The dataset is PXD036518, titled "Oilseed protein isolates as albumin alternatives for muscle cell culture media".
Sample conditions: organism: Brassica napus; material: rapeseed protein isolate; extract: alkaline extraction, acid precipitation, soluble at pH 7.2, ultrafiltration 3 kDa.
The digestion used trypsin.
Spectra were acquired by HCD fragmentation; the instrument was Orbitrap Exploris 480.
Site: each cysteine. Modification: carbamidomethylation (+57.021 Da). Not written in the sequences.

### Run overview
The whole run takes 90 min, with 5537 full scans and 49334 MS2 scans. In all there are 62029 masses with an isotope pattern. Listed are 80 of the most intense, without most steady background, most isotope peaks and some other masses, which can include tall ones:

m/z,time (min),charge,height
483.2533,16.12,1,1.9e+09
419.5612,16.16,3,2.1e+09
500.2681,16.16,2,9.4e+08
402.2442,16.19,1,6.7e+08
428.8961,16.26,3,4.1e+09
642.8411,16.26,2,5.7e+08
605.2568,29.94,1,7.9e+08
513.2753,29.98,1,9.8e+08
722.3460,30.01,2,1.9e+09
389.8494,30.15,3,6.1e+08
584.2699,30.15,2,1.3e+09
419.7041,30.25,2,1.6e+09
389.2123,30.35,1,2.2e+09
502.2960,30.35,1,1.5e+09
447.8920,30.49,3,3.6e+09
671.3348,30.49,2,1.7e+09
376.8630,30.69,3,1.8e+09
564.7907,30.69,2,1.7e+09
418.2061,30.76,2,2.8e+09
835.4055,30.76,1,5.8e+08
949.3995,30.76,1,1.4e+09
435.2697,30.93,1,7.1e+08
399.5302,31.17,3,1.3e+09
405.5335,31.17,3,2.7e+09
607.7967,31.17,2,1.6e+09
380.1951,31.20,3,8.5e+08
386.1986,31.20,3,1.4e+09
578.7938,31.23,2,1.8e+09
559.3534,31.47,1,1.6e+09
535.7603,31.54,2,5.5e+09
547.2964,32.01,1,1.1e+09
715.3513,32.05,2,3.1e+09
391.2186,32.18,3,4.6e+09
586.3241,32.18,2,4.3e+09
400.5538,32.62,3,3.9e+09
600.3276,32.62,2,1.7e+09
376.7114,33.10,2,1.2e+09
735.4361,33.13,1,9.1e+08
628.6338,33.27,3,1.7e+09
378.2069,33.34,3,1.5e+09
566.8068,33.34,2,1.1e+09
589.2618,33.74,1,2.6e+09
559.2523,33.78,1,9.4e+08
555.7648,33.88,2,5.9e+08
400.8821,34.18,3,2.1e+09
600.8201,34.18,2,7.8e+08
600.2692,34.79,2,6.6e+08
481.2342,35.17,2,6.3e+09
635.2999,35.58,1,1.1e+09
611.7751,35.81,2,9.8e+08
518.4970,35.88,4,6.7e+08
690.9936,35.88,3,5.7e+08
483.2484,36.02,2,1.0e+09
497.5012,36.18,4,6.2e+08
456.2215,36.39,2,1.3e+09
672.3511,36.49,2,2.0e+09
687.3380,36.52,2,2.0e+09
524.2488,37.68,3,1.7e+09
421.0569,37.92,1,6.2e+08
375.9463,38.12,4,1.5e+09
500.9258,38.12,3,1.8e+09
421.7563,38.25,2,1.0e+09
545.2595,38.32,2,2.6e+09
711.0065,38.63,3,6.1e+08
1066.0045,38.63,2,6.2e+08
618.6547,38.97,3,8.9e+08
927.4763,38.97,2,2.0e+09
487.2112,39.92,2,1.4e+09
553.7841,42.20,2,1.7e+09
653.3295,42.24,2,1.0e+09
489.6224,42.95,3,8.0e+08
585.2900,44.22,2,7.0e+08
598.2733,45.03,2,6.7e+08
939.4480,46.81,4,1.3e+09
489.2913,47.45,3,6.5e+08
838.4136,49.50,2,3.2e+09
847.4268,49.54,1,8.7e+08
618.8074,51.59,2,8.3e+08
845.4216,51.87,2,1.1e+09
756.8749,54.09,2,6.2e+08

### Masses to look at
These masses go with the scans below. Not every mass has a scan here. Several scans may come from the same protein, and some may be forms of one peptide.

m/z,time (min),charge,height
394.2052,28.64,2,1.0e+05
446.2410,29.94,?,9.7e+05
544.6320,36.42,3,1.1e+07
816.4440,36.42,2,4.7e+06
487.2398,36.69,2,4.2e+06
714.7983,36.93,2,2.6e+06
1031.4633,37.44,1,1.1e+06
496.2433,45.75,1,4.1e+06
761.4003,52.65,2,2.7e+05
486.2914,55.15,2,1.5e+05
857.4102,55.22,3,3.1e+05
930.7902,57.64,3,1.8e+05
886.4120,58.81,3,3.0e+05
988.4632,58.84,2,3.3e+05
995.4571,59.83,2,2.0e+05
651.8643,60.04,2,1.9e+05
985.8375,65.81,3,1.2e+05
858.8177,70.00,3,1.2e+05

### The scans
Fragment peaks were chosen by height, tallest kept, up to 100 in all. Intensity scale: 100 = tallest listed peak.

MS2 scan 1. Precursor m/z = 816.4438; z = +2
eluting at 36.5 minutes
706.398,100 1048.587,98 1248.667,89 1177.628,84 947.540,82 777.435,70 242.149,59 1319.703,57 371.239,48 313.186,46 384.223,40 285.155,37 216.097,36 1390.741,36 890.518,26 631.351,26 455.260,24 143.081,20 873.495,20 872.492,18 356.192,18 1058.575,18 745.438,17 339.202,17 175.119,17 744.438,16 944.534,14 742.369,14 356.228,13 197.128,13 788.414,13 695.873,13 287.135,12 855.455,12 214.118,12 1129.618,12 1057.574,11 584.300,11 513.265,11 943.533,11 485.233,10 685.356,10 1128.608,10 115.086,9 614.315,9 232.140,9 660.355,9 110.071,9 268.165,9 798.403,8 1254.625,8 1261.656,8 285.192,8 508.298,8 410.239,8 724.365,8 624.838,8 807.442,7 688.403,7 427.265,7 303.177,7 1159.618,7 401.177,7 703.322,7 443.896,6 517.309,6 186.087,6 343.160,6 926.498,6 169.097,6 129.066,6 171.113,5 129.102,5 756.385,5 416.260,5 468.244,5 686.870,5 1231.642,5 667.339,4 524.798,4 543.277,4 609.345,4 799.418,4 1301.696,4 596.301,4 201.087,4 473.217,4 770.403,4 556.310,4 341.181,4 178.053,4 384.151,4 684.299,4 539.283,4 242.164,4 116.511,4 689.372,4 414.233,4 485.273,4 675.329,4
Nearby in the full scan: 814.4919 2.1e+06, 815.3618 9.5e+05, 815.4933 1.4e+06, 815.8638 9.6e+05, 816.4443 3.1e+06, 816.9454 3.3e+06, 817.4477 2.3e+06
Peptide candidates:
- AAVAAAETGLAPTHPVR [high, 99%]
Source protein: MBD domain-containing protein (HID58_075654, A0ABQ7YLX8)
Assignments:
m/z 175.119: y1
m/z 371.239: y3
m/z 508.298: y4
m/z 609.345: y5
m/z 706.398: y6
m/z 777.435: y7
m/z 890.518: y8
m/z 947.540: y9
m/z 1048.587: y10
m/z 524.798: y10^2
m/z 1177.628: y11
m/z 1248.667: y12
m/z 624.838: y12^2
m/z 1319.703: y13
m/z 660.355: y13^2
m/z 1390.741: y14
m/z 695.873: y14^2
m/z 143.081: b2
m/z 242.149: b3
m/z 313.186: b4
m/z 384.223: b5
m/z 455.260: b6
m/z 584.300: b7
m/z 685.356: b8
m/z 742.369: b9
m/z 855.455: b10
m/z 926.498: b11
m/z 1261.656: b14
m/z 689.372: y6-NH3
m/z 873.495: y8-NH3
m/z 1159.618: y11-H2O
m/z 1231.642: y12-NH3
m/z 1301.696: y13-H2O
m/z 686.870: y14-H2O^2
m/z 667.339: b8-H2O
m/z 724.365: b9-H2O
m/z 115.086: a2
m/z 285.192: a4
m/z 356.228: a5
m/z 427.265: a6
m/z 556.310: a7
m/z 807.442: prec-H2O^2
m/z 169.097: internal AP
m/z 171.113: internal AV
m/z 197.128: internal PV
m/z 201.087: internal AE
m/z 214.118: internal AAA
m/z 339.202: internal GLAP
m/z 343.160: internal AAAE
m/z 110.071: imm. H

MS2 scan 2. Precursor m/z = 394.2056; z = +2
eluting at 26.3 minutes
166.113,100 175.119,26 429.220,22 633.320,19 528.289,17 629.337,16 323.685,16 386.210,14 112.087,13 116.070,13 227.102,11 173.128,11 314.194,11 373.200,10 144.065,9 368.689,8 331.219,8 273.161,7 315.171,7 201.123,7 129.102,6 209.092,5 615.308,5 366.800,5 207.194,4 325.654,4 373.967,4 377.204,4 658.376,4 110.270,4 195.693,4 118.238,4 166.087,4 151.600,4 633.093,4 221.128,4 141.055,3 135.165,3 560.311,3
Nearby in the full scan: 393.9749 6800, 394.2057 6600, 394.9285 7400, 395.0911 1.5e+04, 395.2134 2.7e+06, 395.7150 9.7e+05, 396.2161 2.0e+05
Peptide candidates: no reliable match

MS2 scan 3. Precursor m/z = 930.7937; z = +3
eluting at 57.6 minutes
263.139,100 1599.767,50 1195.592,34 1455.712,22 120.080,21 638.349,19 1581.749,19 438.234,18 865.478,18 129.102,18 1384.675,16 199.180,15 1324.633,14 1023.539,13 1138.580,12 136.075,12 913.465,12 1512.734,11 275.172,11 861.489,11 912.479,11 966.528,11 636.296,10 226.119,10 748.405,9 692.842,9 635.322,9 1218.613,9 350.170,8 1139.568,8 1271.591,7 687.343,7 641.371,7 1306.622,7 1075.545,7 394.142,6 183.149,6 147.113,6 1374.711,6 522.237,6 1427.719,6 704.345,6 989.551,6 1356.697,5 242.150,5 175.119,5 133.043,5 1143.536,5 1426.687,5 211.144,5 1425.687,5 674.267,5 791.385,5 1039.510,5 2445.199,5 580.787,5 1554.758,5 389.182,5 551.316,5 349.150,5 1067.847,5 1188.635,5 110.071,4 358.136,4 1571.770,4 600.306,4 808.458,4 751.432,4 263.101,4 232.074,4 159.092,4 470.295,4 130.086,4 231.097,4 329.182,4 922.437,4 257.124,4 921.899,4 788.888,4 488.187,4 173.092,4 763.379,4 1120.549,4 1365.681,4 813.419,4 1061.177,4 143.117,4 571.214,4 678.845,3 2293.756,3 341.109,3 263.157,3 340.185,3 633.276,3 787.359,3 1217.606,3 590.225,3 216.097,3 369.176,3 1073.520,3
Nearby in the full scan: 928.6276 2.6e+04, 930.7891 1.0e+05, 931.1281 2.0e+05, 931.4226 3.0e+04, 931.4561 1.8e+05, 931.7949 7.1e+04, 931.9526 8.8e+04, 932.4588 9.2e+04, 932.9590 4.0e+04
Peptide candidates:
- IIKDFMIQGGDFTEGN[Deamidated]GTGGISIYGAK [high, 99%]
Source protein: Peptidyl-prolyl cis-trans isomerase (HID58_082749, A0ABQ7YBG7)
Assignments:
m/z 147.113: y1
m/z 275.172: y3
m/z 438.234: y4
m/z 551.316: y5
m/z 638.349: y6
m/z 751.432: y7
m/z 808.458: y8
m/z 865.478: y9
m/z 966.528: y10
m/z 1023.539: y11
m/z 1138.580: y12
m/z 1195.592: y13
m/z 1324.633: y14
m/z 1425.687: y15
m/z 470.295: b4
m/z 748.405: b6
m/z 861.489: b7
m/z 989.551: b8
m/z 1218.613: b11
m/z 1365.681: b12
m/z 1120.549: b22^2
m/z 129.102: y1-H2O
m/z 130.086: y1-NH3
m/z 1306.622: y14-H2O
m/z 704.345: y15-H2O^2
m/z 1554.758: y16-H2O
m/z 199.180: a2
m/z 216.097: internal GTG
m/z 329.182: internal TGGI
m/z 358.136: internal QGGD
m/z 394.142: internal DFM
m/z 522.237: internal KDFM
m/z 120.080: imm. F
m/z 136.075: imm. Y
m/z 1426.687: y15 isotope

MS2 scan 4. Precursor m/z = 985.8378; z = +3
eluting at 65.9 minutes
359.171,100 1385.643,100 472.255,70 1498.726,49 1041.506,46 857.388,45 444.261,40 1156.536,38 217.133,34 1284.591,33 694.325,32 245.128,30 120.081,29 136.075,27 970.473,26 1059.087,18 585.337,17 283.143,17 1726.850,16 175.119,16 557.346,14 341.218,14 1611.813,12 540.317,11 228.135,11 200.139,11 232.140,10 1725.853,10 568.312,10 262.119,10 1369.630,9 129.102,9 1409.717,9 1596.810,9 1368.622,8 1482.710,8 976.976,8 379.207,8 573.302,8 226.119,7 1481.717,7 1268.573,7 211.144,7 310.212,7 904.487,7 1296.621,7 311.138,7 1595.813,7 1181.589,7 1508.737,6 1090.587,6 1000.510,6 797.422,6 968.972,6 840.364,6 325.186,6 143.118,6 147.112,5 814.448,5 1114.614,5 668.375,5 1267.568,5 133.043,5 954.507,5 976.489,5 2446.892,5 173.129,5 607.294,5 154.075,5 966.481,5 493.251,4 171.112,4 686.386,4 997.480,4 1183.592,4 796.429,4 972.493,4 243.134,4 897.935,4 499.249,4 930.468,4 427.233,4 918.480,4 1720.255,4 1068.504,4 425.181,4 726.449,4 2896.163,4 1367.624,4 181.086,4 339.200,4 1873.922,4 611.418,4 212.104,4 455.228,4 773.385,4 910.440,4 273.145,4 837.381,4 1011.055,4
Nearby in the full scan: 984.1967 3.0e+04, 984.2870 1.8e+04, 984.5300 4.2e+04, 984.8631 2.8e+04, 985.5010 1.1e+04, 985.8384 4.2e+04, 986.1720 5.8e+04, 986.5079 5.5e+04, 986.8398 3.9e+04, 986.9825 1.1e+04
Peptide candidates: unidentified

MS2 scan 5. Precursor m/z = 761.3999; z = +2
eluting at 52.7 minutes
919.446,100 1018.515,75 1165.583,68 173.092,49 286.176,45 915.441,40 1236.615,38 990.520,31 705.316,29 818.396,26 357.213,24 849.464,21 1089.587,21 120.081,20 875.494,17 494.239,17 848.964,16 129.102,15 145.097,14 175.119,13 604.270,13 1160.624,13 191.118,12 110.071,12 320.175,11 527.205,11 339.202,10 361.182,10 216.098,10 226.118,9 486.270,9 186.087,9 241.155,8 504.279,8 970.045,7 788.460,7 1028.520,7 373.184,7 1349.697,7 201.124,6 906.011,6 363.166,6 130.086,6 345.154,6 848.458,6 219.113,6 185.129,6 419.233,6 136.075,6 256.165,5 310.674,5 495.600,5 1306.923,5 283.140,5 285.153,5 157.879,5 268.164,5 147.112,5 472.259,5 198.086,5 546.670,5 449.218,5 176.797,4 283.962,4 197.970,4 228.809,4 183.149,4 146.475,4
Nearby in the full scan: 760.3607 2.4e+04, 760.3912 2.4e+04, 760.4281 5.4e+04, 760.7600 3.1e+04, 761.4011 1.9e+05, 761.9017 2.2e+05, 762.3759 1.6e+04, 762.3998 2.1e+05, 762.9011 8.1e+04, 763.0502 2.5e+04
Peptide candidates:
- TALAFVTLTNEGER [high, 99%]
Source protein: fructokinase (HID58_072563, A0ABQ7Z4U6)
Assignments:
m/z 175.119: y1
m/z 361.182: y3
m/z 604.270: y5
m/z 705.316: y6
m/z 818.396: y7
m/z 919.446: y8
m/z 1018.515: y9
m/z 1165.583: y10
m/z 1236.615: y11
m/z 1349.697: y12
m/z 173.092: b2
m/z 286.176: b3
m/z 357.213: b4
m/z 504.279: b5
m/z 268.164: b3-H2O
m/z 339.202: b4-H2O
m/z 486.270: b5-H2O
m/z 145.097: a2
m/z 185.129: internal AL
m/z 191.118: internal AF-CO
m/z 201.124: internal VT
m/z 219.113: internal AF
m/z 256.165: internal ALA
m/z 120.081: imm. F
Likely also present: GASFAVDSASILGTAR, 2+, precursor 761.90. Ions: b3 216.098, b4 363.166, y8 788.460, y9 875.494, y10 990.520, y11 1089.587, y12 1160.624

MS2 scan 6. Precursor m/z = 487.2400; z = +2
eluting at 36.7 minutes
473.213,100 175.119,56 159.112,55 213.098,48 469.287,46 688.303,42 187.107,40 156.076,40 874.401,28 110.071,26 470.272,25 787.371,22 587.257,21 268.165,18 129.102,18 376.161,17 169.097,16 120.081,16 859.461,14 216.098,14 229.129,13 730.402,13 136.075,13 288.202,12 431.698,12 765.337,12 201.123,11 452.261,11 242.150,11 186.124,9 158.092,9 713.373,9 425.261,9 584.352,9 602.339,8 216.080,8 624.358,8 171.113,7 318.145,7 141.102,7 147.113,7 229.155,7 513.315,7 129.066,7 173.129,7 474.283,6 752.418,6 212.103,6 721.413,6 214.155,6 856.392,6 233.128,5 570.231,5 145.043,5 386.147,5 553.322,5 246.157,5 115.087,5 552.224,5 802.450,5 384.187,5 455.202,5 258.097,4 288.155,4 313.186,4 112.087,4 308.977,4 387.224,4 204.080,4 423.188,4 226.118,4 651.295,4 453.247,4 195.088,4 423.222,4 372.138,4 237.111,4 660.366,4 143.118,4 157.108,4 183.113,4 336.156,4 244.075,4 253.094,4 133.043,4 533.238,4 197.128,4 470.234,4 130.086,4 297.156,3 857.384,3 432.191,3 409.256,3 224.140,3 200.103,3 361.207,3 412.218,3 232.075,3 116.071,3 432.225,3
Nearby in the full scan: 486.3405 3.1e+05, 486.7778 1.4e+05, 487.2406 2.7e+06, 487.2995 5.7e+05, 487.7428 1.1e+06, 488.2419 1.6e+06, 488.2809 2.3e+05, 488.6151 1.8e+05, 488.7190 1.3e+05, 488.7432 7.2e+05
Peptide candidates:
- VSVTNPYGH [high, 99%]
Source protein: BnaAnng17910D protein (BnaAnng17910D, A0A078J5Y2)
Assignments:
m/z 156.076: y1
m/z 213.098: y2
m/z 376.161: y3
m/z 473.213: y4
m/z 237.111: y4^2
m/z 587.257: y5
m/z 688.303: y6
m/z 787.371: y7
m/z 874.401: y8
m/z 187.107: b2
m/z 387.224: b4
m/z 195.088: y2-H2O
m/z 455.202: y4-H2O
m/z 570.231: y5-NH3
m/z 856.392: y8-H2O
m/z 857.384: y8-NH3
m/z 169.097: b2-H2O
m/z 268.165: b3-H2O
m/z 159.112: a2
m/z 173.129: internal VT-CO
m/z 183.113: internal VT-H2O
m/z 201.123: internal VT
m/z 212.103: internal NP
m/z 216.098: internal TN
m/z 288.155: internal SVT
m/z 318.145: internal PYG
m/z 412.218: internal VTNP
m/z 110.071: imm. H
m/z 136.075: imm. Y

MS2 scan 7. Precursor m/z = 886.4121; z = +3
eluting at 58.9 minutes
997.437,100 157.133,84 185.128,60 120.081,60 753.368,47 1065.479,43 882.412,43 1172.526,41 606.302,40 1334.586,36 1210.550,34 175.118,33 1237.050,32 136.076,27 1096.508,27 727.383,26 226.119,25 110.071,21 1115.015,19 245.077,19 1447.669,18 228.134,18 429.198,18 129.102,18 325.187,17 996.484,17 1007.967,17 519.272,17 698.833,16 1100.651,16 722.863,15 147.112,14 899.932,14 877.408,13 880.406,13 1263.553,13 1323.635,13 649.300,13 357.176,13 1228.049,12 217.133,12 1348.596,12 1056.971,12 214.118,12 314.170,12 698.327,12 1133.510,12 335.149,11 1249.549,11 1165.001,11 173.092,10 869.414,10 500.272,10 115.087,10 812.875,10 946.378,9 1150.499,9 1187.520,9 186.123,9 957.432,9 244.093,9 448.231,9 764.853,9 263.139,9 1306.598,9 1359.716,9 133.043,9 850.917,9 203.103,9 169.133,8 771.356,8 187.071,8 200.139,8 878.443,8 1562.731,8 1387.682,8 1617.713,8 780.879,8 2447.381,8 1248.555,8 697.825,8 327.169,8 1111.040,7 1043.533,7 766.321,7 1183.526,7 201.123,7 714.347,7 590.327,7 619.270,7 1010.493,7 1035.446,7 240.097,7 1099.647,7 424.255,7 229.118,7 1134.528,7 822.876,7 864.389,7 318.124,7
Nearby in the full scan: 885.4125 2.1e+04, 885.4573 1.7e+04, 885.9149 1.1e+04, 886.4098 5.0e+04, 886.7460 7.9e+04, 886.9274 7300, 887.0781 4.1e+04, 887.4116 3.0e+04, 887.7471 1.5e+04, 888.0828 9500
Peptide candidates:
- ALEDVDTDRDGFINVDEFSALCR [high, 99%]
Source protein: hypothetical protein (DARMORV10_C08P18480.1, A0A816U473)
Assignments:
m/z 175.118: y1
m/z 335.149: y2
m/z 448.231: y3
m/z 519.272: y4
m/z 606.302: y5
m/z 753.368: y6
m/z 882.412: y7
m/z 997.437: y8
m/z 1096.508: y9
m/z 1210.550: y10
m/z 1323.635: y11
m/z 899.932: y15^2
m/z 1007.967: y17^2
m/z 1065.479: y18^2
m/z 1115.015: y19^2
m/z 1172.526: y20^2
m/z 1237.050: y21^2
m/z 185.128: b2
m/z 314.170: b3
m/z 429.198: b4
m/z 1187.520: b11
m/z 1334.586: b12
m/z 1447.669: b13
m/z 318.124: y2-NH3
m/z 1306.598: y11-NH3
m/z 812.875: y14-H2O^2
m/z 1056.971: y18-NH3^2
m/z 1228.049: y21-H2O^2
m/z 157.133: a2
m/z 880.406: prec-H2O^3
m/z 186.123: internal NV-CO
m/z 200.139: internal IN-CO
m/z 214.118: internal NV
m/z 228.134: internal IN
m/z 245.077: internal ED
m/z 120.081: imm. F
m/z 133.043: imm. C(cam)

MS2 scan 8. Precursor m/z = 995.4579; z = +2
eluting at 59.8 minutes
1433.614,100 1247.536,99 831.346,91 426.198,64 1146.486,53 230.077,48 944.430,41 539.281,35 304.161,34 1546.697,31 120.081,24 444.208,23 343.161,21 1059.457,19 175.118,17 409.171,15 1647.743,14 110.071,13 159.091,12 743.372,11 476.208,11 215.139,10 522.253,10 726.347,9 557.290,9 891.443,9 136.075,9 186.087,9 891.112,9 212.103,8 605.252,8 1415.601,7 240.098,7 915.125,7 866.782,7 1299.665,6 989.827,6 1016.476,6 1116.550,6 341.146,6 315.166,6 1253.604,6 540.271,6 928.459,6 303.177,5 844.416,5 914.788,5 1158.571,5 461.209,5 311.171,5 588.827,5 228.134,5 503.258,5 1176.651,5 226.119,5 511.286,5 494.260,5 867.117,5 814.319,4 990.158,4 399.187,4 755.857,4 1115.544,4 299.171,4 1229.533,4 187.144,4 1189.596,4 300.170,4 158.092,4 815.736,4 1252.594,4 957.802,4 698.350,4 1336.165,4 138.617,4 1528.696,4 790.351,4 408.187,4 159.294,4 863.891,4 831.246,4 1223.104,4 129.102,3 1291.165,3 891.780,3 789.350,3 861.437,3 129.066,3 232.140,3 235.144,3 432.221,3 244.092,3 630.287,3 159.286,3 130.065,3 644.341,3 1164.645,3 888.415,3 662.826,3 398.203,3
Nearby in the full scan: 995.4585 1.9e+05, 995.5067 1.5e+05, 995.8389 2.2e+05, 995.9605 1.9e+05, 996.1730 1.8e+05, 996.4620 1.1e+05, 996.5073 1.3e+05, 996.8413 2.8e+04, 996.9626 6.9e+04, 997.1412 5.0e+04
Peptide candidates:
- DNLTLWTSDLPEEGDER [high, 99%]
Source protein: a variant or close relative of MBD domain-containing protein (HID58_075654, A0ABQ7YLX8)
Assignments:
m/z 175.118: y1
m/z 304.161: y2
m/z 476.208: y4
m/z 605.252: y5
m/z 831.346: y7
m/z 944.430: y8
m/z 1059.457: y9
m/z 1146.486: y10
m/z 1247.536: y11
m/z 1433.614: y12
m/z 1546.697: y13
m/z 1647.743: y14
m/z 230.077: b2
m/z 343.161: b3
m/z 444.208: b4
m/z 557.290: b5
m/z 743.372: b6
m/z 844.416: b7
m/z 158.092: y1-NH3
m/z 814.319: y7-NH3
m/z 1229.533: y11-H2O
m/z 1415.601: y12-H2O
m/z 1528.696: y13-H2O
m/z 426.198: b4-H2O
m/z 539.281: b5-H2O
m/z 726.347: b6-NH3
m/z 315.166: a3
m/z 187.144: internal LT-CO
m/z 215.139: internal LT
m/z 228.134: internal NL
m/z 300.170: internal LW
m/z 159.091: imm. W

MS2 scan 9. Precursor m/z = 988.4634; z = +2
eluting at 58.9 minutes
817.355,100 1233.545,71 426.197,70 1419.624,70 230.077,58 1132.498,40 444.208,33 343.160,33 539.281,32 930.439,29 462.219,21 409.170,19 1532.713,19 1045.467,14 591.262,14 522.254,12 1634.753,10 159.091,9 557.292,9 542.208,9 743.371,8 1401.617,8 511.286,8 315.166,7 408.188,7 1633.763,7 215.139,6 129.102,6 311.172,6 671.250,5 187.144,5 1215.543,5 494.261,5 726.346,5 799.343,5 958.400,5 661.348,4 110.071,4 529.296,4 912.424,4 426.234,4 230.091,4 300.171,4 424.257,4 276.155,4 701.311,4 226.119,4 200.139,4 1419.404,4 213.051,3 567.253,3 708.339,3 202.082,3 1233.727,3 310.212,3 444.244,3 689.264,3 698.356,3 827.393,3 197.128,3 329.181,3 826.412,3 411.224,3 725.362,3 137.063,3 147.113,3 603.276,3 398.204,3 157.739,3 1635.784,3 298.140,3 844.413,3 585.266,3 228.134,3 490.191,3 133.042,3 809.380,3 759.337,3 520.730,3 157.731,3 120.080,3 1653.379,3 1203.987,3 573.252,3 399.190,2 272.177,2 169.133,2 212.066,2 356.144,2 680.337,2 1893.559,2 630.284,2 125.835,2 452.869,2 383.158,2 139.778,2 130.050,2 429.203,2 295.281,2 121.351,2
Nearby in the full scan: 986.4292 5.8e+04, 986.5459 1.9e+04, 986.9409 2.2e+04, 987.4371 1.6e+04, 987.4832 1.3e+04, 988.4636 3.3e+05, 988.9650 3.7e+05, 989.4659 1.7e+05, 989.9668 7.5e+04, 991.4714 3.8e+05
Peptide candidates:
- DNLTLWTSDLPEEGEEK [high, 99%]
Source protein: MBD domain-containing protein (HID58_075654, A0ABQ7YLX8)
Assignments:
m/z 147.113: y1
m/z 276.155: y2
m/z 462.219: y4
m/z 591.262: y5
m/z 817.355: y7
m/z 930.439: y8
m/z 1045.467: y9
m/z 1132.498: y10
m/z 1233.545: y11
m/z 1419.624: y12
m/z 1532.713: y13
m/z 1633.763: y14
m/z 230.077: b2
m/z 343.160: b3
m/z 444.208: b4
m/z 557.292: b5
m/z 743.371: b6
m/z 844.413: b7
m/z 129.102: y1-H2O
m/z 573.252: y5-H2O
m/z 799.343: y7-H2O
m/z 912.424: y8-H2O
m/z 1215.543: y11-H2O
m/z 1401.617: y12-H2O
m/z 701.311: y12-H2O^2
m/z 212.066: b2-H2O
m/z 213.051: b2-NH3
m/z 426.197: b4-H2O
m/z 539.281: b5-H2O
m/z 725.362: b6-H2O
m/z 726.346: b6-NH3
m/z 826.412: b7-H2O
m/z 827.393: b7-NH3
m/z 202.082: a2
m/z 315.166: a3
m/z 529.296: a5
m/z 187.144: internal LT-CO
m/z 197.128: internal LT-H2O
m/z 200.139: internal NL-CO
m/z 215.139: internal LT
m/z 228.134: internal NL
m/z 272.177: internal LW-CO
m/z 300.171: internal LW
m/z 311.172: internal NLT-H2O
m/z 329.181: internal NLT
m/z 356.144: internal PEE
m/z 490.191: internal WTSD
m/z 542.208: internal PEEGE
m/z 671.250: internal PEEGEE
m/z 159.091: imm. W
m/z 1634.753: y14 isotope

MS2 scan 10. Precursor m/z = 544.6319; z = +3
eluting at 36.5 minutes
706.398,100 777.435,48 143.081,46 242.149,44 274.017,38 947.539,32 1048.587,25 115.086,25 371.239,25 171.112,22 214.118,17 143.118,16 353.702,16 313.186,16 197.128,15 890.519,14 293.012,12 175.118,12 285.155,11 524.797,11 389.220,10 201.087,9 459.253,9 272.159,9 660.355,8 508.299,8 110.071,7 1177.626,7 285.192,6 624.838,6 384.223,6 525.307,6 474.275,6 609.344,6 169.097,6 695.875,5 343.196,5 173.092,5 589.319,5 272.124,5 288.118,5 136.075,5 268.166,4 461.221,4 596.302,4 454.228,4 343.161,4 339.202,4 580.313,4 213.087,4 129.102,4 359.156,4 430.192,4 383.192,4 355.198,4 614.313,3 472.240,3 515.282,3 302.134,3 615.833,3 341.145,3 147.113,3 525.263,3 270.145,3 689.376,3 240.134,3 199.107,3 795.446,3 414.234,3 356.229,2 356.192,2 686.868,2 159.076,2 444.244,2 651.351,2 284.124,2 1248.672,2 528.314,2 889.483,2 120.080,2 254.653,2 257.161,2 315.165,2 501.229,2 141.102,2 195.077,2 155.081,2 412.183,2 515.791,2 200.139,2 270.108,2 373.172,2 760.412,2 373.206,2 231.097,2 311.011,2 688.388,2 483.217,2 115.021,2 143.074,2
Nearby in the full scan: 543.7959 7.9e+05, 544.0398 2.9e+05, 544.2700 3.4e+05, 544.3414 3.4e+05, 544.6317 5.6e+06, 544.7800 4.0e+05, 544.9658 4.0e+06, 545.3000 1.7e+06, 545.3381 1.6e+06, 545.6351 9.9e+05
The same neutral mass as scan 1, in a different charge state and at about the same time. The peaks in common include that scan's y9, y10, y10^2, y11, y12, y12^2, y13^2 and y14^2.
Peptide candidates:
- AAVAAAETGLAPTHPVR [high, 99%]
Source protein: MBD domain-containing protein (HID58_075654, A0ABQ7YLX8)
Assignments:
m/z 175.118: y1
m/z 371.239: y3
m/z 508.299: y4
m/z 254.653: y4^2
m/z 609.344: y5
m/z 706.398: y6
m/z 353.702: y6^2
m/z 777.435: y7
m/z 389.220: y7^2
m/z 890.519: y8
m/z 947.539: y9
m/z 474.275: y9^2
m/z 1048.587: y10
m/z 524.797: y10^2
m/z 1177.626: y11
m/z 589.319: y11^2
m/z 1248.672: y12
m/z 624.838: y12^2
m/z 660.355: y13^2
m/z 695.875: y14^2
m/z 143.081: b2
m/z 242.149: b3
m/z 313.186: b4
m/z 384.223: b5
m/z 257.161: y2-NH3
m/z 688.388: y6-H2O
m/z 689.376: y6-NH3
m/z 760.412: y7-NH3
m/z 515.791: y10-H2O^2
m/z 580.313: y11-H2O^2
m/z 615.833: y12-H2O^2
m/z 651.351: y13-H2O^2
m/z 686.868: y14-H2O^2
m/z 115.086: a2
m/z 285.192: a4
m/z 356.229: a5
m/z 141.102: internal AP-CO
m/z 143.118: internal AV-CO
m/z 159.076: internal TG
m/z 169.097: internal AP
m/z 171.112: internal AV
m/z 173.092: internal AE-CO
m/z 197.128: internal PV
m/z 199.107: internal PT
m/z 201.087: internal AE
m/z 213.087: internal ET-H2O
m/z 214.118: internal AAA
m/z 231.097: internal ET
m/z 270.108: internal ETG-H2O
m/z 270.145: internal APT
m/z 272.124: internal AAE
m/z 272.159: internal TGL
m/z 284.124: internal AET-H2O
m/z 288.118: internal ETG
m/z 302.134: internal AET
m/z 339.202: internal GLAP
m/z 343.161: internal AAAE
m/z 343.196: internal TGLA
m/z 359.156: internal AETG
m/z 373.172: internal AAET
m/z 110.071: imm. H

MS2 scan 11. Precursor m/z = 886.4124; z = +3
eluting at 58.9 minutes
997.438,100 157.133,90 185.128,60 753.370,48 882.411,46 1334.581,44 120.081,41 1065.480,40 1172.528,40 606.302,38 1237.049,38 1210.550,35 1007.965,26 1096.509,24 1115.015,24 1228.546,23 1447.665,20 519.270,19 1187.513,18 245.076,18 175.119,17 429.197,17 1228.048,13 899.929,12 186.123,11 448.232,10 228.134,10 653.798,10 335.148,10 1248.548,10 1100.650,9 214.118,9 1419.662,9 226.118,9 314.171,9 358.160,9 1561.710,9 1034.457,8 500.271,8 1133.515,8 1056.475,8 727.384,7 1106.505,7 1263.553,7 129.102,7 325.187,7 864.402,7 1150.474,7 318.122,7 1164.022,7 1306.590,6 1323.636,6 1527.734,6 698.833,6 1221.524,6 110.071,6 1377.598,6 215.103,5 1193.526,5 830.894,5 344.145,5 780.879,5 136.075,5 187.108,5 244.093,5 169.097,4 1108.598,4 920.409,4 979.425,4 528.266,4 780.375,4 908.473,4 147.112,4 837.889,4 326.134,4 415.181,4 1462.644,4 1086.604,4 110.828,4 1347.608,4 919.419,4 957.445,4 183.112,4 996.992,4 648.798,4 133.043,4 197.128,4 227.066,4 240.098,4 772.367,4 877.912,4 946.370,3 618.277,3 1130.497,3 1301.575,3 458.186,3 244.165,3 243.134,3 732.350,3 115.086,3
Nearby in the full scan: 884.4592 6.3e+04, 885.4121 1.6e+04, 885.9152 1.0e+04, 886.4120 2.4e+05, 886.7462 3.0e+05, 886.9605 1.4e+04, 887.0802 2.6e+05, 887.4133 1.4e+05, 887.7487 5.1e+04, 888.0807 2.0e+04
The same precursor as scan 7 and at about the same time. Recurring here: scan 7's y10, y11, y15^2, y17^2, y18^2, y19^2, y20^2 and y21^2.
Peptide candidates:
- ALEDVDTDRDGFINVDEFSALCR [high, 99%]
Source protein: hypothetical protein (DARMORV10_C08P18480.1, A0A816U473)
Assignments:
m/z 175.119: y1
m/z 335.148: y2
m/z 448.232: y3
m/z 519.270: y4
m/z 606.302: y5
m/z 753.370: y6
m/z 882.411: y7
m/z 997.438: y8
m/z 1096.509: y9
m/z 1210.550: y10
m/z 1323.636: y11
m/z 1527.734: y13
m/z 899.929: y15^2
m/z 957.445: y16^2
m/z 1007.965: y17^2
m/z 1065.480: y18^2
m/z 1115.015: y19^2
m/z 1172.528: y20^2
m/z 1237.049: y21^2
m/z 185.128: b2
m/z 314.171: b3
m/z 429.197: b4
m/z 528.266: b5
m/z 1130.497: b10
m/z 1187.513: b11
m/z 1334.581: b12
m/z 1447.665: b13
m/z 1561.710: b14
m/z 830.894: b15^2
m/z 318.122: y2-NH3
m/z 864.402: y7-H2O
m/z 979.425: y8-H2O
m/z 1193.526: y10-NH3
m/z 1056.475: y18-H2O^2
m/z 1106.505: y19-NH3^2
m/z 1164.022: y20-NH3^2
m/z 1228.048: y21-H2O^2
m/z 1228.546: y21-NH3^2
m/z 157.133: a2
m/z 500.271: a5
m/z 1306.590: a12
m/z 186.123: internal NV-CO
m/z 187.108: internal DV-CO
m/z 214.118: internal NV
m/z 215.103: internal DV
m/z 227.066: internal ED-H2O
m/z 228.134: internal IN
m/z 243.134: internal LE
m/z 245.076: internal ED
m/z 326.134: internal EDV-H2O
m/z 344.145: internal EDV
m/z 358.160: internal LED
m/z 458.186: internal NVDE
m/z 120.081: imm. F
m/z 133.043: imm. C(cam)

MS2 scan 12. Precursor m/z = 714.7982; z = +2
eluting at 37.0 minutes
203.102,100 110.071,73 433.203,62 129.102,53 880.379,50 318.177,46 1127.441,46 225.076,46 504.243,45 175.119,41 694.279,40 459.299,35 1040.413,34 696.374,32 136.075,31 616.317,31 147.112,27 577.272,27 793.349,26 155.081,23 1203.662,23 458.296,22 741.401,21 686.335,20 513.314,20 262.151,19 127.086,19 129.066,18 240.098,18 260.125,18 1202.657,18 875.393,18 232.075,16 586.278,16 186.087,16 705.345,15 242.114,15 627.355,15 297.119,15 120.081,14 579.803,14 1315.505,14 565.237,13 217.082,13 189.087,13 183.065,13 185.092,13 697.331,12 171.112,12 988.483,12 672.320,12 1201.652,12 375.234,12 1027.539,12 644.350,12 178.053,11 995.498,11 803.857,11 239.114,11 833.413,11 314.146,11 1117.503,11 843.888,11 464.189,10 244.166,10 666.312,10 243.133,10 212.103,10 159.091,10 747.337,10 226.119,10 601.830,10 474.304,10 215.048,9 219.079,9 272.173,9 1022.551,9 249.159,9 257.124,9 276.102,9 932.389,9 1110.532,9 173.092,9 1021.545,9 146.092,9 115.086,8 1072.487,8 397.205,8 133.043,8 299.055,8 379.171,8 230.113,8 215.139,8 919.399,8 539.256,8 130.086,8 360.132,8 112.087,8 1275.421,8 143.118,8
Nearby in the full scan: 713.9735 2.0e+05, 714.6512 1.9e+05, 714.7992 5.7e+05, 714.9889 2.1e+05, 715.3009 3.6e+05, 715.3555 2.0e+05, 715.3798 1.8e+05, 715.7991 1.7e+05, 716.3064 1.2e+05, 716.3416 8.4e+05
Peptide candidates:
- LGMSCSVEECTR [high, 99%]
Source protein: hypothetical protein (DARMORV10_C08P18480.1, A0A816U473)
Assignments:
m/z 175.119: y1
m/z 565.237: y4
m/z 694.279: y5
m/z 793.349: y6
m/z 880.379: y7
m/z 1040.413: y8
m/z 1127.441: y9
m/z 1315.505: y11
m/z 171.112: b2
m/z 143.118: a2
m/z 112.087: imm. R-NH3
m/z 133.043: imm. C(cam)

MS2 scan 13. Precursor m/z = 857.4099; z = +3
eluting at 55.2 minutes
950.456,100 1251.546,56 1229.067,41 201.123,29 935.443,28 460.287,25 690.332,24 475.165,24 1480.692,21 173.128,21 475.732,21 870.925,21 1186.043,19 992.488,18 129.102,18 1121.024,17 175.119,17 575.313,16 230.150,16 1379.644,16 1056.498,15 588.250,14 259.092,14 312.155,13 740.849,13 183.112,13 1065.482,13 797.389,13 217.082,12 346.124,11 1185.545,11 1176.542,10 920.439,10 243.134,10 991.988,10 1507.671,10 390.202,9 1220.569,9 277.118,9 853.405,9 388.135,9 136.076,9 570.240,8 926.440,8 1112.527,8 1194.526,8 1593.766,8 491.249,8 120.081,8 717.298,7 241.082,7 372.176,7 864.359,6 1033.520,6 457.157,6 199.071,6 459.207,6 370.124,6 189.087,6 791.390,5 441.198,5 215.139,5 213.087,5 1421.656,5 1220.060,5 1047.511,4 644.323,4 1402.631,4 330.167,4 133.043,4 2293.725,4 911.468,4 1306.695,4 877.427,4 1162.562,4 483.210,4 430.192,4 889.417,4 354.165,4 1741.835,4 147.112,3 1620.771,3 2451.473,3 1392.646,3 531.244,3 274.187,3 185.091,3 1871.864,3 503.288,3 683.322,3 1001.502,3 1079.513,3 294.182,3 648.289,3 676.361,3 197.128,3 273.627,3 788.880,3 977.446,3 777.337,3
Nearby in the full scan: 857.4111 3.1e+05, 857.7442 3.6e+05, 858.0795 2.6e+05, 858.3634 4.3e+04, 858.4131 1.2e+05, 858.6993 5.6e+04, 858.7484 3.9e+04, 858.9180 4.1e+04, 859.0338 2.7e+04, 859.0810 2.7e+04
Peptide candidates:
- ISEEEIEFLTKGEDPYDDSVVR [high, 99%]
Source protein: fructokinase (HID58_072563, A0ABQ7Z4U6)
Assignments:
m/z 175.119: y1
m/z 274.187: y2
m/z 460.287: y4
m/z 575.313: y5
m/z 690.332: y6
m/z 853.405: y7
m/z 950.456: y8
m/z 475.732: y8^2
m/z 1065.482: y9
m/z 1194.526: y10
m/z 1251.546: y11
m/z 1379.644: y12
m/z 1480.692: y13
m/z 740.849: y13^2
m/z 1593.766: y14
m/z 797.389: y14^2
m/z 870.925: y15^2
m/z 935.443: y16^2
m/z 991.988: y17^2
m/z 1056.498: y18^2
m/z 1121.024: y19^2
m/z 1185.545: y20^2
m/z 1229.067: y21^2
m/z 201.123: b2
m/z 330.167: b3
m/z 459.207: b4
m/z 588.250: b5
m/z 977.446: b8
m/z 1620.771: b14
m/z 788.880: y14-NH3^2
m/z 926.440: y16-H2O^2
m/z 1047.511: y18-H2O^2
m/z 1112.527: y19-NH3^2
m/z 1176.542: y20-H2O^2
m/z 1220.060: y21-H2O^2
m/z 183.112: b2-H2O
m/z 312.155: b3-H2O
m/z 441.198: b4-H2O
m/z 570.240: b5-H2O
m/z 683.322: b6-H2O
m/z 173.128: a2
m/z 185.091: internal DP-CO
m/z 189.087: internal SE-CO
m/z 197.128: internal LT-H2O
m/z 199.071: internal SE-H2O
m/z 213.087: internal DP
m/z 215.139: internal LT
m/z 217.082: internal SE
m/z 230.150: internal TK
m/z 241.082: internal EE-H2O
m/z 243.134: internal EI
m/z 259.092: internal EE
m/z 277.118: internal EF
m/z 346.124: internal SEE
m/z 354.165: internal EEI-H2O
m/z 370.124: internal EEE-H2O
m/z 372.176: internal EEI
m/z 388.135: internal EEE
m/z 390.202: internal IEF
m/z 430.192: internal KGED
m/z 475.165: internal SEEE
m/z 491.249: internal EFLT
m/z 503.288: internal IEFL
m/z 120.081: imm. F
m/z 136.076: imm. Y
m/z 992.488: y17^2 isotope
m/z 1186.043: y20^2 isotope
m/z 1220.569: y21-H2O^2 isotope

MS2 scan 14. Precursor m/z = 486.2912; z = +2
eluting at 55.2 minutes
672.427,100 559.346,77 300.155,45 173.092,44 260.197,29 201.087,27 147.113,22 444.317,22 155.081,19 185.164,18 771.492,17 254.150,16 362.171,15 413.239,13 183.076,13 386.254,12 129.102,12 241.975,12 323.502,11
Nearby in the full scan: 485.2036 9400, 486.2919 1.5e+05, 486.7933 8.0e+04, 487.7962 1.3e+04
Peptide candidates:
- EAVLDALLK [high, 99%]
Source protein: fructokinase (HID58_072563, A0ABQ7Z4U6)
Assignments:
m/z 147.113: y1
m/z 260.197: y2
m/z 444.317: y4
m/z 559.346: y5
m/z 672.427: y6
m/z 771.492: y7
m/z 386.254: y7^2
m/z 201.087: b2
m/z 300.155: b3
m/z 413.239: b4
m/z 129.102: y1-H2O
m/z 183.076: b2-H2O
m/z 173.092: a2

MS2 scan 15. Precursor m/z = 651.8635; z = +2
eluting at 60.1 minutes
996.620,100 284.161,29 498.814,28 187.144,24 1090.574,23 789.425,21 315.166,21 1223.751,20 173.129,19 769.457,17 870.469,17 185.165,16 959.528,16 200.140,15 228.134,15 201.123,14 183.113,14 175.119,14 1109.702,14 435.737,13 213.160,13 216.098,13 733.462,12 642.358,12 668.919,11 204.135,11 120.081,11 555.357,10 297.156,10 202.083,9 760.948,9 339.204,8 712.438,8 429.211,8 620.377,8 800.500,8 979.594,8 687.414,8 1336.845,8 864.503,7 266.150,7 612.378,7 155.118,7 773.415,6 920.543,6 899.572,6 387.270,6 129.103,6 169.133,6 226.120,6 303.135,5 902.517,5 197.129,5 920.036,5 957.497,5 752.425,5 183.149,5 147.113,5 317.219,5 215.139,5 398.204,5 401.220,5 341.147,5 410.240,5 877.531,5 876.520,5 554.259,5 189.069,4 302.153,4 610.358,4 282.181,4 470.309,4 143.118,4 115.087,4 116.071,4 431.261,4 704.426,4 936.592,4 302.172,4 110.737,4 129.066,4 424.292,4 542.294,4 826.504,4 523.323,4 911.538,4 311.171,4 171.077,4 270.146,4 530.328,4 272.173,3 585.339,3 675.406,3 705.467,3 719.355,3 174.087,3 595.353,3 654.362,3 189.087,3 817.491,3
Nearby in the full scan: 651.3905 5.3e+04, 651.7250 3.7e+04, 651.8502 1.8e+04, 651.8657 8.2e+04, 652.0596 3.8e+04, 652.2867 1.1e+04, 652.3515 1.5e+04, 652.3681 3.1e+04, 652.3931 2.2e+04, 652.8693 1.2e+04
Peptide candidates:
- IVMGLFGDVVPR [high, 99%]
Source protein: a variant or close relative of Peptidyl-prolyl cis-trans isomerase (HID58_082749, A0ABQ7YBG7)
Assignments:
m/z 175.119: y1
m/z 272.173: y2
m/z 470.309: y4
m/z 585.339: y5
m/z 642.358: y6
m/z 789.425: y7
m/z 902.517: y8
m/z 959.528: y9
m/z 1090.574: y10
m/z 213.160: b2
m/z 401.220: b4
m/z 185.165: a2
m/z 120.081: imm. F

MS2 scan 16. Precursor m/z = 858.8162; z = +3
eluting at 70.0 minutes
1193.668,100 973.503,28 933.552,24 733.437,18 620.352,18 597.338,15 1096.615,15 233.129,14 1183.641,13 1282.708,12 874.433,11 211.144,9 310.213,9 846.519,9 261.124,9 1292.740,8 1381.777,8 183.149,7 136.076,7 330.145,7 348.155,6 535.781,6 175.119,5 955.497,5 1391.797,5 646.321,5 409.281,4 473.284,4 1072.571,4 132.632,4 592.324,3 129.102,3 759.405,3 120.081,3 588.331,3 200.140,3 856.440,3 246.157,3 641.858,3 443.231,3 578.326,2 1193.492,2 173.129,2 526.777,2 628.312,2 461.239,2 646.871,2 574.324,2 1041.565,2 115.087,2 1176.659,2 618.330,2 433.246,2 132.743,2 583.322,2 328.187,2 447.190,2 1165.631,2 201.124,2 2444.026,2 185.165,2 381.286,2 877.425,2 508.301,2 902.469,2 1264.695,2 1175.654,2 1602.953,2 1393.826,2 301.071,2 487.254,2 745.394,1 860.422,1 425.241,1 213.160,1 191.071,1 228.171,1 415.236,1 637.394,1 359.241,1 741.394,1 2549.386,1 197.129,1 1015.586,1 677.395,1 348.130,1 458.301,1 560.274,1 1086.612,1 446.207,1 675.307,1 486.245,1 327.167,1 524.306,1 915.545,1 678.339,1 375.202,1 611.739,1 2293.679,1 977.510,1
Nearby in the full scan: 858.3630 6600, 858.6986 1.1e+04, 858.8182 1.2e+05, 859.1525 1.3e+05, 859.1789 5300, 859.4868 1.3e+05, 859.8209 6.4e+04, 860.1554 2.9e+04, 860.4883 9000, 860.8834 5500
Peptide candidates:
- AKDMTVLDVPIVVPYSILFNLAR [high, 99%]
Source protein: BnaAnng17910D protein (BnaAnng17910D, A0A078J5Y2)
Assignments:
m/z 175.119: y1
m/z 246.157: y2
m/z 359.241: y3
m/z 473.284: y4
m/z 620.352: y5
m/z 733.437: y6
m/z 846.519: y7
m/z 933.552: y8
m/z 1096.615: y9
m/z 1193.668: y10
m/z 597.338: y10^2
m/z 1292.740: y11
m/z 646.871: y11^2
m/z 1391.797: y12
m/z 200.140: b2
m/z 446.207: b4
m/z 646.321: b6
m/z 759.405: b7
m/z 874.433: b8
m/z 973.503: b9
m/z 487.254: b9^2
m/z 535.781: b10^2
m/z 1183.641: b11
m/z 592.324: b11^2
m/z 1282.708: b12
m/z 641.858: b12^2
m/z 1381.777: b13
m/z 915.545: y8-H2O
m/z 1175.654: y10-H2O
m/z 588.331: y10-H2O^2
m/z 628.312: b6-H2O
m/z 741.394: b7-H2O
m/z 955.497: b9-H2O
m/z 526.777: b10-H2O^2
m/z 1165.631: b11-H2O
m/z 583.322: b11-H2O^2
m/z 1264.695: b12-H2O
m/z 618.330: a6
m/z 173.129: internal TV-CO
m/z 183.149: internal PI-CO
m/z 185.165: internal VL-CO
m/z 197.129: internal VP
m/z 201.124: internal TV
m/z 211.144: internal PI
m/z 213.160: internal VL
m/z 233.129: internal PY-CO
m/z 261.124: internal PY
m/z 310.213: internal VPI
m/z 328.187: internal VLD
m/z 330.145: internal PYS-H2O
m/z 348.155: internal PYS
m/z 375.202: internal LFN
m/z 409.281: internal VPIV
m/z 425.241: internal LDVP
m/z 447.190: internal DMTV
m/z 461.239: internal PYSI
m/z 574.324: internal PYSIL
m/z 120.081: imm. F
m/z 136.076: imm. Y
m/z 1176.659: y10-H2O isotope

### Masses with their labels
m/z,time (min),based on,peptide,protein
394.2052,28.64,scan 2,unlabelled,-
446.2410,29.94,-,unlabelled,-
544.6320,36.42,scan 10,AAVAAAETGLAPTHPVR,MBD domain-containing protein (A0ABQ7YLX8)
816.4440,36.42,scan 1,AAVAAAETGLAPTHPVR,MBD domain-containing protein (A0ABQ7YLX8)
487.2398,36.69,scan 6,VSVTNPYGH,BnaAnng17910D protein (A0A078J5Y2)
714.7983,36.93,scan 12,LGMSCSVEECTR,hypothetical protein (A0A816U473)
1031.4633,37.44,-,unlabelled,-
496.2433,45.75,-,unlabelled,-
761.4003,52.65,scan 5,TALAFVTLTNEGER,fructokinase (A0ABQ7Z4U6)
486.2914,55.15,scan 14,EAVLDALLK,fructokinase (A0ABQ7Z4U6)
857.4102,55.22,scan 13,ISEEEIEFLTKGEDPYDDSVVR,fructokinase (A0ABQ7Z4U6)
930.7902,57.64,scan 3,IIKDFMIQGGDFTEGN[Deamidated]GTGGISIYGAK,Peptidyl-prolyl cis-trans isomerase (A0ABQ7YBG7)
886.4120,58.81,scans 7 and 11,ALEDVDTDRDGFINVDEFSALCR,hypothetical protein (A0A816U473)
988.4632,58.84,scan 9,DNLTLWTSDLPEEGEEK,MBD domain-containing protein (A0ABQ7YLX8)
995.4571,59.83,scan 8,DNLTLWTSDLPEEGDER,a variant or close relative of MBD domain-containing protein (A0ABQ7YLX8)
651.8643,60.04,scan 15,IVMGLFGDVVPR,a variant or close relative of Peptidyl-prolyl cis-trans isomerase (A0ABQ7YBG7)
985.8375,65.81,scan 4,unlabelled,-
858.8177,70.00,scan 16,AKDMTVLDVPIVVPYSILFNLAR,BnaAnng17910D protein (A0A078J5Y2)

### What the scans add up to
- Scans 1, 8, 9 and 10: 3 peptides of MBD domain-containing protein (HID58_075654, A0ABQ7YLX8) or of its close relatives.
- Scans 3 and 15: 2 peptides of Peptidyl-prolyl cis-trans isomerase (HID58_082749, A0ABQ7YBG7) or of its close relatives.
- Scans 5, 13 and 14: 3 peptides of fructokinase (HID58_072563, A0ABQ7Z4U6). These scans cover residues 167-180, 273-294 and 390-398 of its 401 residues.
- Scans 6 and 16: 2 peptides of BnaAnng17910D protein (BnaAnng17910D, A0A078J5Y2). These scans cover residues 45-53 and 84-106 of its 151 residues.
- Scans 7, 11 and 12: 2 peptides of hypothetical protein (DARMORV10_C08P18480.1, A0A816U473). These scans cover residues 63-85 and 120-131 of its 177 residues.